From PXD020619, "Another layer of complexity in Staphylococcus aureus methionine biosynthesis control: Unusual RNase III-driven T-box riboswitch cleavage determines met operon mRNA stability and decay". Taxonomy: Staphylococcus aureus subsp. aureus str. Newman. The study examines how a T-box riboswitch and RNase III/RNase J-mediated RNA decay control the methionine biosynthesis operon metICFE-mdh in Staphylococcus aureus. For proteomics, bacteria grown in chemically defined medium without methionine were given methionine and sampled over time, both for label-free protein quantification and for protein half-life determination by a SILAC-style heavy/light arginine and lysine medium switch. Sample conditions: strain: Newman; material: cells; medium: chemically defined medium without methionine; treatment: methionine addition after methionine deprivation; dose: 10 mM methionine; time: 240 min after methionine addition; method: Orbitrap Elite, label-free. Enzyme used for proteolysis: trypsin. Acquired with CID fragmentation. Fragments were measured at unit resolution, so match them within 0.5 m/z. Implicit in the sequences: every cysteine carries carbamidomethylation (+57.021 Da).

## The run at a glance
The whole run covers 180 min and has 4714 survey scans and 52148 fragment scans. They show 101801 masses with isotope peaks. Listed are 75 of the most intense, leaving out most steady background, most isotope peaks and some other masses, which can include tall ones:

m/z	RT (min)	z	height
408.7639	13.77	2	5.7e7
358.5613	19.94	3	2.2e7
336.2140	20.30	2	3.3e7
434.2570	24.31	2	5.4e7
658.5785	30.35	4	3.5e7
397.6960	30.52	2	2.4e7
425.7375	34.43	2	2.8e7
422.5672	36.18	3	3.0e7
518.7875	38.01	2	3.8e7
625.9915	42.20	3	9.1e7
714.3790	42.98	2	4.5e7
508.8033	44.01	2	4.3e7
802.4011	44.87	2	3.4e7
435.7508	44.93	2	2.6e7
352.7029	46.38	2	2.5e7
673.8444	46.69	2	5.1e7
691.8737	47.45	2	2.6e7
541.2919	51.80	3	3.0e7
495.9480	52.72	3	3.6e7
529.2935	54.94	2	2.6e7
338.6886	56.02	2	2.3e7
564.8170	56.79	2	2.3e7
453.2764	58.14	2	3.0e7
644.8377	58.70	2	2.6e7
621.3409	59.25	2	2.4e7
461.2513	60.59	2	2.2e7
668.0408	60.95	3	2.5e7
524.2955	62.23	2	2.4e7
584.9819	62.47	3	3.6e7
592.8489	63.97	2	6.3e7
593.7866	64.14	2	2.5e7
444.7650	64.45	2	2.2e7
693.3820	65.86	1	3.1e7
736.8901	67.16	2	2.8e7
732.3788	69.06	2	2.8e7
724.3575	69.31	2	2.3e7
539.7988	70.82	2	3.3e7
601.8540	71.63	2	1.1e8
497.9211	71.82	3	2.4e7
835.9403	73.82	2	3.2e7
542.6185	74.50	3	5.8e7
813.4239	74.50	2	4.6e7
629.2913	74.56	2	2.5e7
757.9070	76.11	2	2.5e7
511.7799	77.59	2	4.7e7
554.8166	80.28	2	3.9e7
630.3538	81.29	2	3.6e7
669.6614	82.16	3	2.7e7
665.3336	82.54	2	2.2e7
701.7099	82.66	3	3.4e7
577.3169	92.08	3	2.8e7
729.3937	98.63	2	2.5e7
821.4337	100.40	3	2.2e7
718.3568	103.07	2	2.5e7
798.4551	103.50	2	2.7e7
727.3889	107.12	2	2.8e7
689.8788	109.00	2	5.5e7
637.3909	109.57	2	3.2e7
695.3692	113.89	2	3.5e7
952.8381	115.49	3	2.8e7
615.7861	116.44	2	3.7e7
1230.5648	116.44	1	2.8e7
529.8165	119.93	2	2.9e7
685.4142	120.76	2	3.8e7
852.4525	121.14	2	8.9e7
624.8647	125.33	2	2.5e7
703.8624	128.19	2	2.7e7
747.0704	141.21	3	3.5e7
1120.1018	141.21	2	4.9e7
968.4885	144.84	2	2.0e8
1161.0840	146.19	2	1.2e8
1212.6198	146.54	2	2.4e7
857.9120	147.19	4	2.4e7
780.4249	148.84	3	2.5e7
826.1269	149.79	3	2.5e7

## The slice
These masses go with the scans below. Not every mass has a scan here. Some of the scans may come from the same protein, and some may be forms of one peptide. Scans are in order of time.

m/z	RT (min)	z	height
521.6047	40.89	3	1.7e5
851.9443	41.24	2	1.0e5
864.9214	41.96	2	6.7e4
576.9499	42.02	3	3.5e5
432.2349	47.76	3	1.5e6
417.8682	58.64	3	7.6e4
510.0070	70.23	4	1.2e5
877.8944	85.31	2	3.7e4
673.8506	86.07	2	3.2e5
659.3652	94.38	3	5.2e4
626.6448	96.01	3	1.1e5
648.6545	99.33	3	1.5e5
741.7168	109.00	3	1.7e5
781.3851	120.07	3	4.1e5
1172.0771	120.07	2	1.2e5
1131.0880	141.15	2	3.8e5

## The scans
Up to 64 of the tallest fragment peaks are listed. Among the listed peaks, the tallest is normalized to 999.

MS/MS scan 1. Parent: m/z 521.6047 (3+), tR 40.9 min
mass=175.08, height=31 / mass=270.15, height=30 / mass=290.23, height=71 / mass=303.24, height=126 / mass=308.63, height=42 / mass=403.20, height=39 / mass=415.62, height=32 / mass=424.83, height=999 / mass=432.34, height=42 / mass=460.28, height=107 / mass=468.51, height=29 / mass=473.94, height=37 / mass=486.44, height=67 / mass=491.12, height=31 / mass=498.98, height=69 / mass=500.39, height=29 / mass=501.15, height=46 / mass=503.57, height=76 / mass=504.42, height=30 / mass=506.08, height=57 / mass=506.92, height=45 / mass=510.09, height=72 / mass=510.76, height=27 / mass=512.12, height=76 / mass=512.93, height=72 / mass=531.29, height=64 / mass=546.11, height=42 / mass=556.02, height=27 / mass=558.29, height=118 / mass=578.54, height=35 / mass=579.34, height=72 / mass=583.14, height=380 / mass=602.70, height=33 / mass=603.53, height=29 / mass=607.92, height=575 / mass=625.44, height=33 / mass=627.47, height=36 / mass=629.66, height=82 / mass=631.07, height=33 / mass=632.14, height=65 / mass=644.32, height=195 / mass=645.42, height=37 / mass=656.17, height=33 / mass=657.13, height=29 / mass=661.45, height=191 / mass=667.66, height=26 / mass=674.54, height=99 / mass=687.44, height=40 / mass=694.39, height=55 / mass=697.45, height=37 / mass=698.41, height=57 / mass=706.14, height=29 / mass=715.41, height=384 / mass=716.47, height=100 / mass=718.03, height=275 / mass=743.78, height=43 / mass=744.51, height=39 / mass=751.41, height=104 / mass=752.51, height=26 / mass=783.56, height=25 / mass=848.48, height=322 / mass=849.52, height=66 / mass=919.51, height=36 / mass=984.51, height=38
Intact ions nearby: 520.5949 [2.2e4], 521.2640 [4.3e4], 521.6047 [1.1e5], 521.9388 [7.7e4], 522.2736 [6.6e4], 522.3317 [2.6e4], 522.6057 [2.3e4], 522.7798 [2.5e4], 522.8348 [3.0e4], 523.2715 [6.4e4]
Best hit: KLCEIAPGDFEKR
Assignment confidence: 0.50
Other possibilities: KLCELAPGDFEKR (0.50)
Leucine and isoleucine cannot be told apart here.
Protein: (S)-3-amino-2-methylpropionate transaminase (NWMN_2501, A0A0H3KF96)
Peak annotations for the leading candidate:
175.08: y1
303.24: y2
424.83: y7++
432.34: y3
460.28: y8++
531.29: b4
579.34: y4
644.32: b5
645.42: b5 M+1
661.45: y11++
694.39: y5
715.41: b6
716.47: b6 M+1
718.03: y12++
751.41: y6
752.51: y6 M+1
848.48: y7
849.52: y7 M+1
919.51: y8
984.51: b9

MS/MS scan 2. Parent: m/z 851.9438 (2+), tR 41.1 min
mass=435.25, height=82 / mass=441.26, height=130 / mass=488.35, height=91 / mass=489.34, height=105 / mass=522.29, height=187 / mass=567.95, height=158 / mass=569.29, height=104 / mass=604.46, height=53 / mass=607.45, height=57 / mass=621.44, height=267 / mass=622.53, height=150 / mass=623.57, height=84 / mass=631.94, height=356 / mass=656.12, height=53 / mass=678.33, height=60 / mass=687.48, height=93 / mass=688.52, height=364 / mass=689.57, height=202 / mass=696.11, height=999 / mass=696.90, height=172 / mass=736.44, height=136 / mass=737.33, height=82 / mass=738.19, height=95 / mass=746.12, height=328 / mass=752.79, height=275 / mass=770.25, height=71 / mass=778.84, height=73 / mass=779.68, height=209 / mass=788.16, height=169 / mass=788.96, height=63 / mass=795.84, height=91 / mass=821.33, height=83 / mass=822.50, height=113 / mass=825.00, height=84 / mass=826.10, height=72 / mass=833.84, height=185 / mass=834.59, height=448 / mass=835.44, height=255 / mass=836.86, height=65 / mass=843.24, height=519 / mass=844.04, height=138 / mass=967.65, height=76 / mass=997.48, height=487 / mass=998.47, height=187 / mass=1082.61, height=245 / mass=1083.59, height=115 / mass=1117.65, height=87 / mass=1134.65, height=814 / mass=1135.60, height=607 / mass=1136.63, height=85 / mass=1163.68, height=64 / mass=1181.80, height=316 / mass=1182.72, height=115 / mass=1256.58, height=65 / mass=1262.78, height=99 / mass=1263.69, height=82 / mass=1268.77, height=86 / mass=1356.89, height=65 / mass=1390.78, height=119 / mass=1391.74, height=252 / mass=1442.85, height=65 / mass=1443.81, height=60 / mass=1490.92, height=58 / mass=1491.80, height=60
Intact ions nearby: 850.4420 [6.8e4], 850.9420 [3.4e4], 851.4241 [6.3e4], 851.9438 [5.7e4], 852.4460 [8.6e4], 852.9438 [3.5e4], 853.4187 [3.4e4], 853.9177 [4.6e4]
Best hit: LVLDKHFNDVSSSNK
Assignment confidence: 0.99
Protein: Isochorismatase family protein (NWMN_2544, A0A0H3KAV1)
Peak annotations:
435.25: y4
441.26: b4
522.29: y5
567.95: y10++
569.29: b5
604.46: y6-NH3
621.44: y6
631.94: y11++
688.52: b6-H2O
689.57: b6-H2O M+1
736.44: y7
737.33: y7 M+1
746.12: y13++
843.24: precursor-H2O++
967.65: b8
997.48: y9
998.47: y9 M+1
1082.61: b9
1083.59: b9 M+1
1134.65: y10
1135.60: y10 M+1
1163.68: b10-H2O
1181.80: b10
1182.72: b10 M+1
1262.78: y11
1263.69: y11 M+1
1268.77: b11
1442.85: b13
1443.81: b13 M+1
1490.92: y13
1491.80: y13 M+1

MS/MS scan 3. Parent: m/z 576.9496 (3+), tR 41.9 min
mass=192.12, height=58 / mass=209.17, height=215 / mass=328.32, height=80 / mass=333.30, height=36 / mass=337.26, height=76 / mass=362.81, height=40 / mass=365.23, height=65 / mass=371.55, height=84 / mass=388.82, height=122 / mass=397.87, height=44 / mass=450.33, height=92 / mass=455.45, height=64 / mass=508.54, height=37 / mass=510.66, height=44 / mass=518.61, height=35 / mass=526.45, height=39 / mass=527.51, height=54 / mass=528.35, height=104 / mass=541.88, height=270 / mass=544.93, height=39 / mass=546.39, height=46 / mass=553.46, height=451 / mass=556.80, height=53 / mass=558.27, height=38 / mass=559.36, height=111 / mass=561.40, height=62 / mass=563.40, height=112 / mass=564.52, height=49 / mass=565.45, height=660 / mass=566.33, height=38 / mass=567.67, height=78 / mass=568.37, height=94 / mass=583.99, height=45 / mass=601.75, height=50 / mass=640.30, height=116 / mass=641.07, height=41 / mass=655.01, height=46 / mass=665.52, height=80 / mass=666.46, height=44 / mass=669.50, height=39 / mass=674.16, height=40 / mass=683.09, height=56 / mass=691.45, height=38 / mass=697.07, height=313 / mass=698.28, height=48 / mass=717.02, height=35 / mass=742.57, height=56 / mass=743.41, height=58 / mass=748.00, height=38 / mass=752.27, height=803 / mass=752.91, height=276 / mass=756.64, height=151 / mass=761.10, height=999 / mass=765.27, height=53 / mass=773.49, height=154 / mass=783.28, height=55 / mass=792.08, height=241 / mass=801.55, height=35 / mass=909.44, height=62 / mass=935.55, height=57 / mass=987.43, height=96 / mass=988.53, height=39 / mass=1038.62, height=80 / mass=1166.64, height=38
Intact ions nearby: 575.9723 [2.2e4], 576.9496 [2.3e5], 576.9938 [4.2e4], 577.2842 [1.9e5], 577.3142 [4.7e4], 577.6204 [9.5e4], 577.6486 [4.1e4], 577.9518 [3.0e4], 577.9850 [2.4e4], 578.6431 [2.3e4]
Best hit: AHQLIQEDEHYFAK
Assignment confidence: 0.99
Protein: (S)-3-amino-2-methylpropionate transaminase (NWMN_2501, A0A0H3KF96)
Peak annotations:
209.17: b2
333.30: y5++
337.26: b3
365.23: y3
397.87: y6++
450.33: b4
455.45: y7++
528.35: y4
546.39: b5-NH3
553.46: y13+++
563.40: b5
564.52: b5 M+1
583.99: y9++
640.30: y10++
665.52: y5
666.46: y5 M+1
683.09: b11++
691.45: b6
697.07: y11++
756.64: b12++
761.10: y12++
792.08: b13++
909.44: y7
935.55: b8
1038.62: y8
1166.64: y9

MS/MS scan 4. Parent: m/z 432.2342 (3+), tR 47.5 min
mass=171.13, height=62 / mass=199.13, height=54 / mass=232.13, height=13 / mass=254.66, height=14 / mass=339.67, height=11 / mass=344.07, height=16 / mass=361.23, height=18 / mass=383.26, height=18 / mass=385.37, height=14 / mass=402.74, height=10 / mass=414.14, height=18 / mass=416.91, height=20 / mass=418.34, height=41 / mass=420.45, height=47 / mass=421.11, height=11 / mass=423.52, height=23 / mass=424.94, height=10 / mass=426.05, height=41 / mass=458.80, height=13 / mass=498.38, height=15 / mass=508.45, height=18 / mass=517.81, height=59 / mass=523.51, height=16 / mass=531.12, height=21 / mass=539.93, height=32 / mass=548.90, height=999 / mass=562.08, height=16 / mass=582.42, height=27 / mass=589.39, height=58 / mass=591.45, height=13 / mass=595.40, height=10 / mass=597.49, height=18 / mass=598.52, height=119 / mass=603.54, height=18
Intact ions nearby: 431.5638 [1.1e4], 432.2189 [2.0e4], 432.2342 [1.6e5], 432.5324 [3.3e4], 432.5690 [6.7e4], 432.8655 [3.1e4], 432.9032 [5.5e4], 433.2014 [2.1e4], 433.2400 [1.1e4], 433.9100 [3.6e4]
Best hit: no peptide assigned

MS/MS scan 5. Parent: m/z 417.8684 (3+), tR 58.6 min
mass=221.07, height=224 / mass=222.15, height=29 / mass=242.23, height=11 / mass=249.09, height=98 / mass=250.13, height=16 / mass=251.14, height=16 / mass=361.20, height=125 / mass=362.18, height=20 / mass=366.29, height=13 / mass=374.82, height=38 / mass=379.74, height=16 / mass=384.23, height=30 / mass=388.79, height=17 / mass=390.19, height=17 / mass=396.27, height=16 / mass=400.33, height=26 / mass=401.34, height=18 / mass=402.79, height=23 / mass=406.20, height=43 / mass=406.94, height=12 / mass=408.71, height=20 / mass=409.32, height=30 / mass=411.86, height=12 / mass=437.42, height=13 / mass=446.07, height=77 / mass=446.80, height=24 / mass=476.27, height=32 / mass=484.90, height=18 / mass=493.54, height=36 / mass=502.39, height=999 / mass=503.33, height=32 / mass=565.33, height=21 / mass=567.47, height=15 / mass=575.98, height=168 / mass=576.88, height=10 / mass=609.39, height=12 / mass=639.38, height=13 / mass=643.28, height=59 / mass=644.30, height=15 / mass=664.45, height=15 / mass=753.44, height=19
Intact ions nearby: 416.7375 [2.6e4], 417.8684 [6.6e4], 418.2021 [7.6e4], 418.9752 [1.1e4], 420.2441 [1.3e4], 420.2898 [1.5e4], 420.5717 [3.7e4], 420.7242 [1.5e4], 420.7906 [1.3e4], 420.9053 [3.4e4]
Best hit: TFLHNYDWR
Assignment confidence: 0.99
Protein: Probable inorganic carbon transporter subunit DabA (dabA, A6QEA9)
Peak annotations:
221.07: a2
249.09: b2
361.20: y2
384.23: y8+++
476.27: y3
502.39: y7++
575.98: y8++

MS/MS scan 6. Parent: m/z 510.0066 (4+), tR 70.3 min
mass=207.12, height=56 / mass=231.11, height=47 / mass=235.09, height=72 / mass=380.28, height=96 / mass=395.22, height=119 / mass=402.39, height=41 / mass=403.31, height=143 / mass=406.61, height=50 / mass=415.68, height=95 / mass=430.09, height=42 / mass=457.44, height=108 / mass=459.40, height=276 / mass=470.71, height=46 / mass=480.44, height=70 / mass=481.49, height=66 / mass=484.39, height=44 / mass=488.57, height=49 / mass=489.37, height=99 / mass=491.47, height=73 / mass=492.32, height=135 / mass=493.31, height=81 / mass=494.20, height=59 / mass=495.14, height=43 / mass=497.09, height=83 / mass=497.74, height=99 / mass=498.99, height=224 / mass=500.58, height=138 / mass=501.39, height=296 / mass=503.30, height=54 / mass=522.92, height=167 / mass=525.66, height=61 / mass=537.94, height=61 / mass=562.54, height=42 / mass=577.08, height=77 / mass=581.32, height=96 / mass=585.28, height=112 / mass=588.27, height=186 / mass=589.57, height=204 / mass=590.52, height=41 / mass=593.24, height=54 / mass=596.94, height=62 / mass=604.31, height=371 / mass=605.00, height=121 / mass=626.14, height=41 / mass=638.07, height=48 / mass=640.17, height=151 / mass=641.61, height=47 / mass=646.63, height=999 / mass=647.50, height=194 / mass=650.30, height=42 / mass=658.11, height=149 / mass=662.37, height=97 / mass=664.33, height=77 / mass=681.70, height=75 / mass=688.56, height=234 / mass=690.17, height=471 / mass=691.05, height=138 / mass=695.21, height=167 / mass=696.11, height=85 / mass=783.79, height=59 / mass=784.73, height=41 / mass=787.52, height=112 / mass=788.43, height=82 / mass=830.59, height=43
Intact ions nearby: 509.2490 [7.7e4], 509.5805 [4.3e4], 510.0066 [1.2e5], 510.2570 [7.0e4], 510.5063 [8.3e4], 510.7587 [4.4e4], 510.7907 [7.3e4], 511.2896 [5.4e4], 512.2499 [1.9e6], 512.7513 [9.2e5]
Best hit: FIHYTPAYMYHEPLVR
Assignment confidence: 0.99
Protein: (S)-3-amino-2-methylpropionate transaminase (NWMN_2501, A0A0H3KF96)
Peak annotations:
380.28: b6++ or b3-H2O
403.31: y9+++
415.68: b7++
457.44: y7++
459.40: y11+++
484.39: y4
497.74: b8++
522.92: y8++
604.31: y9++
640.17: y10++
662.37: b5
688.56: y11++
830.59: b7

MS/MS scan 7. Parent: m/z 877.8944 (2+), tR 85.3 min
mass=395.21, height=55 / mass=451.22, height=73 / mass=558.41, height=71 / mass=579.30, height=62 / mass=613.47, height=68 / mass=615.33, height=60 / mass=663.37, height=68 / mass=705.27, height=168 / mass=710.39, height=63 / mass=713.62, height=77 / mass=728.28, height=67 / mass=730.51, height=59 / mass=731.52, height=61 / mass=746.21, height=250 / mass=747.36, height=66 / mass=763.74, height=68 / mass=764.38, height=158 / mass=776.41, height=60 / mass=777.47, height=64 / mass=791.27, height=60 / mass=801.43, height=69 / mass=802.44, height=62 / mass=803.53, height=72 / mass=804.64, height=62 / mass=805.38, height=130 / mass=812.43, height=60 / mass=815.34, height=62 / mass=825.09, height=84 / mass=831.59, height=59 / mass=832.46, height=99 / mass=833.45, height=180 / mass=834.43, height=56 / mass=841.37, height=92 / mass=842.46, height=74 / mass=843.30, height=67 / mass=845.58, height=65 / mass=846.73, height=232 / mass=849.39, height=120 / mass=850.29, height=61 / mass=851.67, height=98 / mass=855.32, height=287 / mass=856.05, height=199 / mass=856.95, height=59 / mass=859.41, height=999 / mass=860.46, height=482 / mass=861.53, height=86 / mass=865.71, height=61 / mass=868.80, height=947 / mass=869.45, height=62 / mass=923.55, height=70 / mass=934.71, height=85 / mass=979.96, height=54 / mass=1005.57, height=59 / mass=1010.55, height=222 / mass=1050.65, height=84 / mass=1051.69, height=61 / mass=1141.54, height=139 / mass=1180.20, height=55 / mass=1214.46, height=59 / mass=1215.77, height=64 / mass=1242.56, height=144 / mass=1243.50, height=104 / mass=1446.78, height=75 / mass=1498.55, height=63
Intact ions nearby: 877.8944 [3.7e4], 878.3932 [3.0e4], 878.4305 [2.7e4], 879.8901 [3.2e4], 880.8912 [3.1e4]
Best hit: QQQQTMSSMFYTFK
Assignment confidence: 0.99
Protein: Probable inorganic carbon transporter subunit DabA (dabA, A6QEA9)
Peak annotations:
395.21: y3
558.41: y4
705.27: y5
728.28: b6-NH3
815.34: b7-NH3
832.46: b7
868.80: precursor-H2O++
923.55: y7
1010.55: y8
1050.65: b9
1051.69: b9 M+1
1141.54: y9
1242.56: y10
1243.50: y10 M+1

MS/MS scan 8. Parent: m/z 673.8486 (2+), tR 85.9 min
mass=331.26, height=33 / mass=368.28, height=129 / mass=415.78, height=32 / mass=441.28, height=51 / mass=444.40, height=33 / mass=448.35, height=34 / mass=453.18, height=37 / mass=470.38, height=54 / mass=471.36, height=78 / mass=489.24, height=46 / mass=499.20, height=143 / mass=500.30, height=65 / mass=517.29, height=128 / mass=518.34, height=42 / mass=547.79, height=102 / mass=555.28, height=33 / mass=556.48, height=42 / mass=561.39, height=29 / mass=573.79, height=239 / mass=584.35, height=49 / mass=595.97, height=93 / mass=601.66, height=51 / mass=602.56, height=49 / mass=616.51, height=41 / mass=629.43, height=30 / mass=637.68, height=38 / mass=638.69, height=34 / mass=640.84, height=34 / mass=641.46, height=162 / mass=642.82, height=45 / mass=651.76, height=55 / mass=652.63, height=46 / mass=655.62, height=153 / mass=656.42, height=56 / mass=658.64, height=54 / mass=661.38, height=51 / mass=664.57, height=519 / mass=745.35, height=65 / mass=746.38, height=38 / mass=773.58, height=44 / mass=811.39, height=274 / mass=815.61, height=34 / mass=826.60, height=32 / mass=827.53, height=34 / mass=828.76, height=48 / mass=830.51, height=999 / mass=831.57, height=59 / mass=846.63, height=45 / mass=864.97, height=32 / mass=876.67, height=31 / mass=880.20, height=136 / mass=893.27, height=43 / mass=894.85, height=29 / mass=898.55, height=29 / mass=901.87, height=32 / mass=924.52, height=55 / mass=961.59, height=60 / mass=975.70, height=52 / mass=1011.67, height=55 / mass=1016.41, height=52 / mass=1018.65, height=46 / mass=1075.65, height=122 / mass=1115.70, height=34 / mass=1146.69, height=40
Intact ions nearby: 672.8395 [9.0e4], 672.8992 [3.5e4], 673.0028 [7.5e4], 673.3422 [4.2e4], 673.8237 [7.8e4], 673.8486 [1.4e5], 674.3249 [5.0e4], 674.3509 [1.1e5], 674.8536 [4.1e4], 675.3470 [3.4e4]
Best hit: SLAGGMPMSAIVGR
Assignment confidence: 0.99
Protein: (S)-3-amino-2-methylpropionate transaminase (NWMN_2501, A0A0H3KF96)
Peak annotations:
331.26: y3
368.28: b5-H2O
415.78: y8++
444.40: y4
489.24: a6
499.20: b6-H2O
517.29: b6
518.34: b6 M+1
573.79: y12++
584.35: y6-H2O
664.57: precursor-H2O++
745.35: b8
746.38: b8 M+1
830.51: y8
831.57: y8 M+1
961.59: y9
1018.65: y10
1075.65: y11
1115.70: b12
1146.69: y12

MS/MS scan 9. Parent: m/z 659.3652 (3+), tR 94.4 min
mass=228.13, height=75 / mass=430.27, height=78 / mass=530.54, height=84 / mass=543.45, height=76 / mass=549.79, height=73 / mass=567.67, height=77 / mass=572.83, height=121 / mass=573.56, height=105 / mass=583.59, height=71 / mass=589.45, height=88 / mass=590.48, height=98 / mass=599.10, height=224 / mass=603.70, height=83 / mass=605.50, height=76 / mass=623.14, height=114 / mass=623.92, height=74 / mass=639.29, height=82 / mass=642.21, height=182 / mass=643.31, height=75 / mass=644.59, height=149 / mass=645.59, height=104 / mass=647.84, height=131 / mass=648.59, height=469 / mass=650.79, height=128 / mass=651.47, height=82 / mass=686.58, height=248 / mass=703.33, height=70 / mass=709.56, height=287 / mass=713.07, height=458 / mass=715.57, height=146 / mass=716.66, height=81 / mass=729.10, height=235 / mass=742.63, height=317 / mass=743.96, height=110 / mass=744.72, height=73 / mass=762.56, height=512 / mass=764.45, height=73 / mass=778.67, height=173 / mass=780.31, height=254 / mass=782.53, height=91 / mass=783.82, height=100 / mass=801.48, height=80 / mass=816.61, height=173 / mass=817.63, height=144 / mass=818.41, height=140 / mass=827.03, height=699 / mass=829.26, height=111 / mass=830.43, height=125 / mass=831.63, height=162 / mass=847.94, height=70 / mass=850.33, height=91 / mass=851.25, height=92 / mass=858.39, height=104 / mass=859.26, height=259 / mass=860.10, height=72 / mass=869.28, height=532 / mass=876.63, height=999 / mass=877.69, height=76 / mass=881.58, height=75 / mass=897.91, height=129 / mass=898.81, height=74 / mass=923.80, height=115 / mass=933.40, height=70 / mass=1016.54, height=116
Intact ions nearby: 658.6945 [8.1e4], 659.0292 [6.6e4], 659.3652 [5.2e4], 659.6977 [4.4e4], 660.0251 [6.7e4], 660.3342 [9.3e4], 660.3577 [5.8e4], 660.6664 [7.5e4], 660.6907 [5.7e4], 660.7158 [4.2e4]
Best hit: no peptide assigned

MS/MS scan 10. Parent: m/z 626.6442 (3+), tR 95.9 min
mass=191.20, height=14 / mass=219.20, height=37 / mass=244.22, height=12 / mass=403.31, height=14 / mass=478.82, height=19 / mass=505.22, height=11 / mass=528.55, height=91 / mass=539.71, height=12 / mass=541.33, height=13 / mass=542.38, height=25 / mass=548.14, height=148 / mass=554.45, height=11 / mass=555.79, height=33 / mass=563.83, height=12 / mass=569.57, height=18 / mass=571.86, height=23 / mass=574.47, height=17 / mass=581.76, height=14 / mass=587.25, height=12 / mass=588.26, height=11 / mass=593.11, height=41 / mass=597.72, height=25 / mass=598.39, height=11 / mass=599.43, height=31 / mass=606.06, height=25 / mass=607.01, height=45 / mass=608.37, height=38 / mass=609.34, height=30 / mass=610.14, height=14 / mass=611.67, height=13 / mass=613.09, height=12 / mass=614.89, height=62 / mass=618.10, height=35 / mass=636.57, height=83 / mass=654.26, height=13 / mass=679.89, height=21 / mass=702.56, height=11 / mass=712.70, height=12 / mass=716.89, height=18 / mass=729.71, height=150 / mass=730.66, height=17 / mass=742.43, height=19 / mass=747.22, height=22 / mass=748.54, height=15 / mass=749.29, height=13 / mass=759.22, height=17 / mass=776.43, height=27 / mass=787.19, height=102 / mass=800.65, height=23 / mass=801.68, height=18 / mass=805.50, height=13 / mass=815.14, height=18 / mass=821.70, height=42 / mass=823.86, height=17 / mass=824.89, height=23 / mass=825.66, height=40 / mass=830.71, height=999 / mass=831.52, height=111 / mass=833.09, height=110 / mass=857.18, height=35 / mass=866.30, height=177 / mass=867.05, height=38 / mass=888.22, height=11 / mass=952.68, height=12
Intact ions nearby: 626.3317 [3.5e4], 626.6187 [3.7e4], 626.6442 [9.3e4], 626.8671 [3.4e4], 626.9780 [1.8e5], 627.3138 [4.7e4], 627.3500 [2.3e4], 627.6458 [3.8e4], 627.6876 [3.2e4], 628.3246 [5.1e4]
Best hit: FASDWSEVRPEWGLAK
Assignment confidence: 0.99
Protein: Probable inorganic carbon transporter subunit DabA (dabA, A6QEA9)
Peak annotations:
219.20: b2
528.55: y9++
548.14: y14-H2O+++
593.11: y10++
636.57: y11++
729.71: y12++
787.19: y13++
830.71: y14++
866.30: y15++ or b15++

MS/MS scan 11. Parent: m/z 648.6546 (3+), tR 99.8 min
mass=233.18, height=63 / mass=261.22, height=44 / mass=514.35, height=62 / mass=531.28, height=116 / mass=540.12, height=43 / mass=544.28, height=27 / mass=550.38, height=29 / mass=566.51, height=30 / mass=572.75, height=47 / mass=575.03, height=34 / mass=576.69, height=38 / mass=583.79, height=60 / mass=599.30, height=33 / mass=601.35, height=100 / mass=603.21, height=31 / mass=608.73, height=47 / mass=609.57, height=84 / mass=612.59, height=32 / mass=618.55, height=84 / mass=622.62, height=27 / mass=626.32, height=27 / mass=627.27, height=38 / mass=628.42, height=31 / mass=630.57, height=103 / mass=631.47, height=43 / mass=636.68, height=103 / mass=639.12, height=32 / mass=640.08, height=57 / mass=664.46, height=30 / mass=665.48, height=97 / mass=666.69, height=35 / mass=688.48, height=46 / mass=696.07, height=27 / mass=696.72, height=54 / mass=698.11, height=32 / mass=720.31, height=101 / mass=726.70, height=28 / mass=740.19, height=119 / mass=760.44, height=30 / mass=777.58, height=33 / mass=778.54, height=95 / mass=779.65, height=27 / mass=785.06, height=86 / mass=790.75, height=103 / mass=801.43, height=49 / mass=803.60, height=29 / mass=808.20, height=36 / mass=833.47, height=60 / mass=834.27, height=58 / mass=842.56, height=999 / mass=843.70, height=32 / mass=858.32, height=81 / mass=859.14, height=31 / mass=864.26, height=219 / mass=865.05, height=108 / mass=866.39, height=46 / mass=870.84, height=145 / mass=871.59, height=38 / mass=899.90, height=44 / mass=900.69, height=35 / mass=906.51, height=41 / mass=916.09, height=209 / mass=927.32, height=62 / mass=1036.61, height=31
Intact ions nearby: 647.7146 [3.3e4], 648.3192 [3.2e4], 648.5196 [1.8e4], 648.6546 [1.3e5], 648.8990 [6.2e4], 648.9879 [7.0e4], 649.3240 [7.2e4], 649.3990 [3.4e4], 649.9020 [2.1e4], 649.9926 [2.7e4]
Relative to scan 3, this peptide measures about 215.11 Da heavier. The peaks in common include scan 3's y9++. Shifted by that mass, divided by the ion's charge: that scan's b5 to 778.54 (b7 here), b6 to 906.51 (b8 here), b11++ to 790.75 (b13++ here), b12++ to 864.26 (b14++ here).
Best hit: SKAHQLIQEDEHYFAK
Assignment confidence: 0.90
Protein: (S)-3-amino-2-methylpropionate transaminase (NWMN_2501, A0A0H3KF96)
Peak annotations:
583.79: y9++
665.48: y5 or b6
778.54: b7
779.65: b7 M+1
790.75: b13++
864.26: b14++
906.51: b8

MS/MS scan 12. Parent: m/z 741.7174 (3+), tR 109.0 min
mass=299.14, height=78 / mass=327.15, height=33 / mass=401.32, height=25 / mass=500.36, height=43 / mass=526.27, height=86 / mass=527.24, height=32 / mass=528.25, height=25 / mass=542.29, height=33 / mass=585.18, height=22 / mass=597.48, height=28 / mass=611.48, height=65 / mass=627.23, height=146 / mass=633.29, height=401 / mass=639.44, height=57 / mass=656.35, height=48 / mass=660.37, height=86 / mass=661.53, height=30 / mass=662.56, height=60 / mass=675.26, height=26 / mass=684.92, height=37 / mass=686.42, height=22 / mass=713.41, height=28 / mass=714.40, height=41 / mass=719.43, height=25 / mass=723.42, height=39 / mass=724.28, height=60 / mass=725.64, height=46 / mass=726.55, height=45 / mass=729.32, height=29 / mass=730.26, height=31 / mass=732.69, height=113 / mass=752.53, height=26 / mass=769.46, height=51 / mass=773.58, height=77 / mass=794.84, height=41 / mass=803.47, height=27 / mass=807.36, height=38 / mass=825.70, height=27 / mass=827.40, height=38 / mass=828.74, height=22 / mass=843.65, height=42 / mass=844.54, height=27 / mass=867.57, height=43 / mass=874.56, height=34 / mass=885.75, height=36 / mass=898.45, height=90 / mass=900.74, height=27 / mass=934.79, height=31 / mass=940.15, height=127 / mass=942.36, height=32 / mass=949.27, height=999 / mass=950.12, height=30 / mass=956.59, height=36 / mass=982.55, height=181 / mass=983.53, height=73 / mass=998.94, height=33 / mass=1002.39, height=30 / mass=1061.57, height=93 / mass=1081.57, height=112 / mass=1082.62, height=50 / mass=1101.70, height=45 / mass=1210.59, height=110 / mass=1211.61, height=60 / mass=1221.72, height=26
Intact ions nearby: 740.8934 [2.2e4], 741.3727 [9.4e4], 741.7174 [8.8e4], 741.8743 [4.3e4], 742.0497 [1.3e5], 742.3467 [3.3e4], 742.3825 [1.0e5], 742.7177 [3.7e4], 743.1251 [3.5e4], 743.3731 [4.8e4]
Best hit: YYPLVIDHGYGATLVDIEGK
Assignment confidence: 0.90
Protein: (S)-3-amino-2-methylpropionate transaminase (NWMN_2501, A0A0H3KF96)
Peak annotations:
299.14: a2
327.15: b2
627.23: y18-H2O+++
633.29: y18+++
660.37: y6
661.53: y6 M+1
874.56: y8
940.15: y18-H2O++
949.27: y18++
1221.72: b10

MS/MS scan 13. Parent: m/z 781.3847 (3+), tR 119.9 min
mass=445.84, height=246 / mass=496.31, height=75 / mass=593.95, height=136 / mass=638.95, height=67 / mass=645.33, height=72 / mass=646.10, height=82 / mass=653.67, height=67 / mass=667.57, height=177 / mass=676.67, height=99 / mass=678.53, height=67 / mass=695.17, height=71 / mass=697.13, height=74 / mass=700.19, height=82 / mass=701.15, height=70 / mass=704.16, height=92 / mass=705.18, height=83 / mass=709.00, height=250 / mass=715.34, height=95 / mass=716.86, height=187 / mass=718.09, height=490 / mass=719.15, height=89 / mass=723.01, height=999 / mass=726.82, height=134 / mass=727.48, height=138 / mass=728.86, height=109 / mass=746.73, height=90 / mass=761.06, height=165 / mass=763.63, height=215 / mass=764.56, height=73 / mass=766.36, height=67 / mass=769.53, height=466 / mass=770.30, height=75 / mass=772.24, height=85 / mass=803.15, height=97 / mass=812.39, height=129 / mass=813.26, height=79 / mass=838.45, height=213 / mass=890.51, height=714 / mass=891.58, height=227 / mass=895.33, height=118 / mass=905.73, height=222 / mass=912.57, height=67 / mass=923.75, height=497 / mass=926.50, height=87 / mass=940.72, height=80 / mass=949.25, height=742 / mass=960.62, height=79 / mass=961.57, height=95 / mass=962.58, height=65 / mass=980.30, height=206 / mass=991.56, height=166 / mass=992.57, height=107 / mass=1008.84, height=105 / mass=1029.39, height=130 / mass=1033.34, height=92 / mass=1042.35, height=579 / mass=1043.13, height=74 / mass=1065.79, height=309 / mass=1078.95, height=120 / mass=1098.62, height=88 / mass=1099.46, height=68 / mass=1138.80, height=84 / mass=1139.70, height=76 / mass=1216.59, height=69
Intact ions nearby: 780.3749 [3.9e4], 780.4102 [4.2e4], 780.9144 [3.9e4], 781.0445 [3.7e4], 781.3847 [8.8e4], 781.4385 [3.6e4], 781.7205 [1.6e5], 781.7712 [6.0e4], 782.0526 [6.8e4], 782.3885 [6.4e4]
Best hit: TGTWSSVSHFNFTPDLITFGK
Assignment confidence: 0.99
Protein: (S)-3-amino-2-methylpropionate transaminase (NWMN_2501, A0A0H3KF96)
Peak annotations:
445.84: y8++
496.31: y9++
593.95: b11-H2O++
676.67: b12++
678.53: y6
695.17: y18+++
718.09: b13-H2O++
726.82: b13++
728.86: y19+++
766.36: b14-H2O++
812.39: y14++
890.51: y8
891.58: y8 M+1
905.73: y16++
949.25: y17++
991.56: y9
992.57: y9 M+1
1042.35: y18++
1098.62: b20++
1138.80: y10
1139.70: y10 M+1

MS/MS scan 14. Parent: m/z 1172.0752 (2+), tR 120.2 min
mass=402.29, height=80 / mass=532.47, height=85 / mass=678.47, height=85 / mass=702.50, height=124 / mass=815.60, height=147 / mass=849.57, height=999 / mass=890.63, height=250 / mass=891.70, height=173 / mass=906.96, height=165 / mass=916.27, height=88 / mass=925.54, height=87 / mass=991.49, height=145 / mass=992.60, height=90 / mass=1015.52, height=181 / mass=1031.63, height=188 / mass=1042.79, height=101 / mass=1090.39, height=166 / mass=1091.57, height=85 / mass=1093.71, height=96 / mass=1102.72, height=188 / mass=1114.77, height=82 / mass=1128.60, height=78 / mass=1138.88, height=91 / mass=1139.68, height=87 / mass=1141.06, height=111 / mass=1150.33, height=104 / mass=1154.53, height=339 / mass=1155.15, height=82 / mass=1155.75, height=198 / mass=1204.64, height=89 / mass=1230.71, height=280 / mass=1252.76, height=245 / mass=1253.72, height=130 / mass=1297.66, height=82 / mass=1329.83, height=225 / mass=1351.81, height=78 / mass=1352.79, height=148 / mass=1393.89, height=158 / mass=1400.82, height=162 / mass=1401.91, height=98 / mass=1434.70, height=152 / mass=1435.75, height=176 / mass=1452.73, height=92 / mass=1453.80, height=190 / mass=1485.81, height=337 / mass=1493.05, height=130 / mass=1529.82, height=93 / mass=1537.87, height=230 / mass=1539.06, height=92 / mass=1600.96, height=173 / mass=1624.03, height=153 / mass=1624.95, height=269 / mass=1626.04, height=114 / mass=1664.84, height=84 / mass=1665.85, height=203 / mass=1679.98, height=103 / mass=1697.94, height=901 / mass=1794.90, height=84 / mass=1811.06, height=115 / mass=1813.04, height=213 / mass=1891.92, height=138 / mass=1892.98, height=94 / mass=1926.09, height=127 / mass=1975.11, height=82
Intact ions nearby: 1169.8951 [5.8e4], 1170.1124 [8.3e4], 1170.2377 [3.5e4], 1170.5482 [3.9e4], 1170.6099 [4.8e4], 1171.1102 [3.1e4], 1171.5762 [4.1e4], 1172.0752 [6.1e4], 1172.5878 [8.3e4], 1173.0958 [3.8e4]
Best hit: not identified

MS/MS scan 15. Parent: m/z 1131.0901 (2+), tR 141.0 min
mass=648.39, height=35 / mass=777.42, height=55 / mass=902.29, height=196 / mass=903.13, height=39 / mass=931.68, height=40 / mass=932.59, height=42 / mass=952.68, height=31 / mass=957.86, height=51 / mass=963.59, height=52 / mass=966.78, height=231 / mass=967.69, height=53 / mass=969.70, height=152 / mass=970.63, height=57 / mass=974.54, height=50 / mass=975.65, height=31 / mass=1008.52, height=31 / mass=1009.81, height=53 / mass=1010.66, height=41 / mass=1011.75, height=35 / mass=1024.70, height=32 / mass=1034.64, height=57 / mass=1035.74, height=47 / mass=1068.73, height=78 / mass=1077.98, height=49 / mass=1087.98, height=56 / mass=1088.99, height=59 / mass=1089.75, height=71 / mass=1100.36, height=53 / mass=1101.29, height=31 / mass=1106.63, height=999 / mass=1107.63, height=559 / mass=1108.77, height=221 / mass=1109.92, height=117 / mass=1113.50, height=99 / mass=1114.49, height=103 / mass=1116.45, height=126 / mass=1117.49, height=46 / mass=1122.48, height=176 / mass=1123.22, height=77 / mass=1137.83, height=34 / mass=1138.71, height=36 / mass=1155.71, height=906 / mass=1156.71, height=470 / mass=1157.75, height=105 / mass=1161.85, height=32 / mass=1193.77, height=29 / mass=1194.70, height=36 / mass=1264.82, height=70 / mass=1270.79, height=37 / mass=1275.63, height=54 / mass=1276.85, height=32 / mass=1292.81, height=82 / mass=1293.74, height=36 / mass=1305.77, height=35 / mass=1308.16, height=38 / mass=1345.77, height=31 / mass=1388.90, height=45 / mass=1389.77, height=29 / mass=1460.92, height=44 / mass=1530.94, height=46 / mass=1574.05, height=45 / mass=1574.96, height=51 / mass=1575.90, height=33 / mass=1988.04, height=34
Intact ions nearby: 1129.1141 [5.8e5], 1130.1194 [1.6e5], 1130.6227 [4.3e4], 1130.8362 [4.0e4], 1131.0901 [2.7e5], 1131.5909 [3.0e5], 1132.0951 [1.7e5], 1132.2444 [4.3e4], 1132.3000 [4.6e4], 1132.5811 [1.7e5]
Best hit: no reliable match

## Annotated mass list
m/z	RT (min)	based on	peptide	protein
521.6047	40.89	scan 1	KLCEIAPGDFEKR (I or L uncertain)	(S)-3-amino-2-methylpropionate transaminase (A0A0H3KF96)
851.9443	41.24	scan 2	LVLDKHFNDVSSSNK	Isochorismatase family protein (A0A0H3KAV1)
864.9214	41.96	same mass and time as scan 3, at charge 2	AHQLIQEDEHYFAK	(S)-3-amino-2-methylpropionate transaminase (A0A0H3KF96)
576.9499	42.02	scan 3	AHQLIQEDEHYFAK	(S)-3-amino-2-methylpropionate transaminase (A0A0H3KF96)
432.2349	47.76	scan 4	not assigned	-
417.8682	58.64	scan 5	TFLHNYDWR	dabA
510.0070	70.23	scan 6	FIHYTPAYMYHEPLVR	(S)-3-amino-2-methylpropionate transaminase (A0A0H3KF96)
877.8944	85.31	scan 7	QQQQTMSSMFYTFK	dabA
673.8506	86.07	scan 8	SLAGGMPMSAIVGR	(S)-3-amino-2-methylpropionate transaminase (A0A0H3KF96)
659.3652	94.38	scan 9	not assigned	-
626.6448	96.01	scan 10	FASDWSEVRPEWGLAK	dabA
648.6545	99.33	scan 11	SKAHQLIQEDEHYFAK	(S)-3-amino-2-methylpropionate transaminase (A0A0H3KF96)
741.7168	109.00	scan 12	YYPLVIDHGYGATLVDIEGK	(S)-3-amino-2-methylpropionate transaminase (A0A0H3KF96)
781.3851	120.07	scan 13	TGTWSSVSHFNFTPDLITFGK	(S)-3-amino-2-methylpropionate transaminase (A0A0H3KF96)
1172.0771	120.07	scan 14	not assigned	-
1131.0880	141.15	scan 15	not assigned	-

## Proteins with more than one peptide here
- Scans 1, 3, 6, 8, 11, 12 and 13: 7 peptides of (S)-3-amino-2-methylpropionate transaminase (NWMN_2501, A0A0H3KF96). These scans cover residues 14-29, 35-54, 86-101, 105-117 and 268-302 of its 457 residues.
- Scans 5, 7 and 10: 3 peptides of Probable inorganic carbon transporter subunit DabA (dabA, A6QEA9). These scans cover residues 493-506, 729-744 and 765-773 of its 901 residues.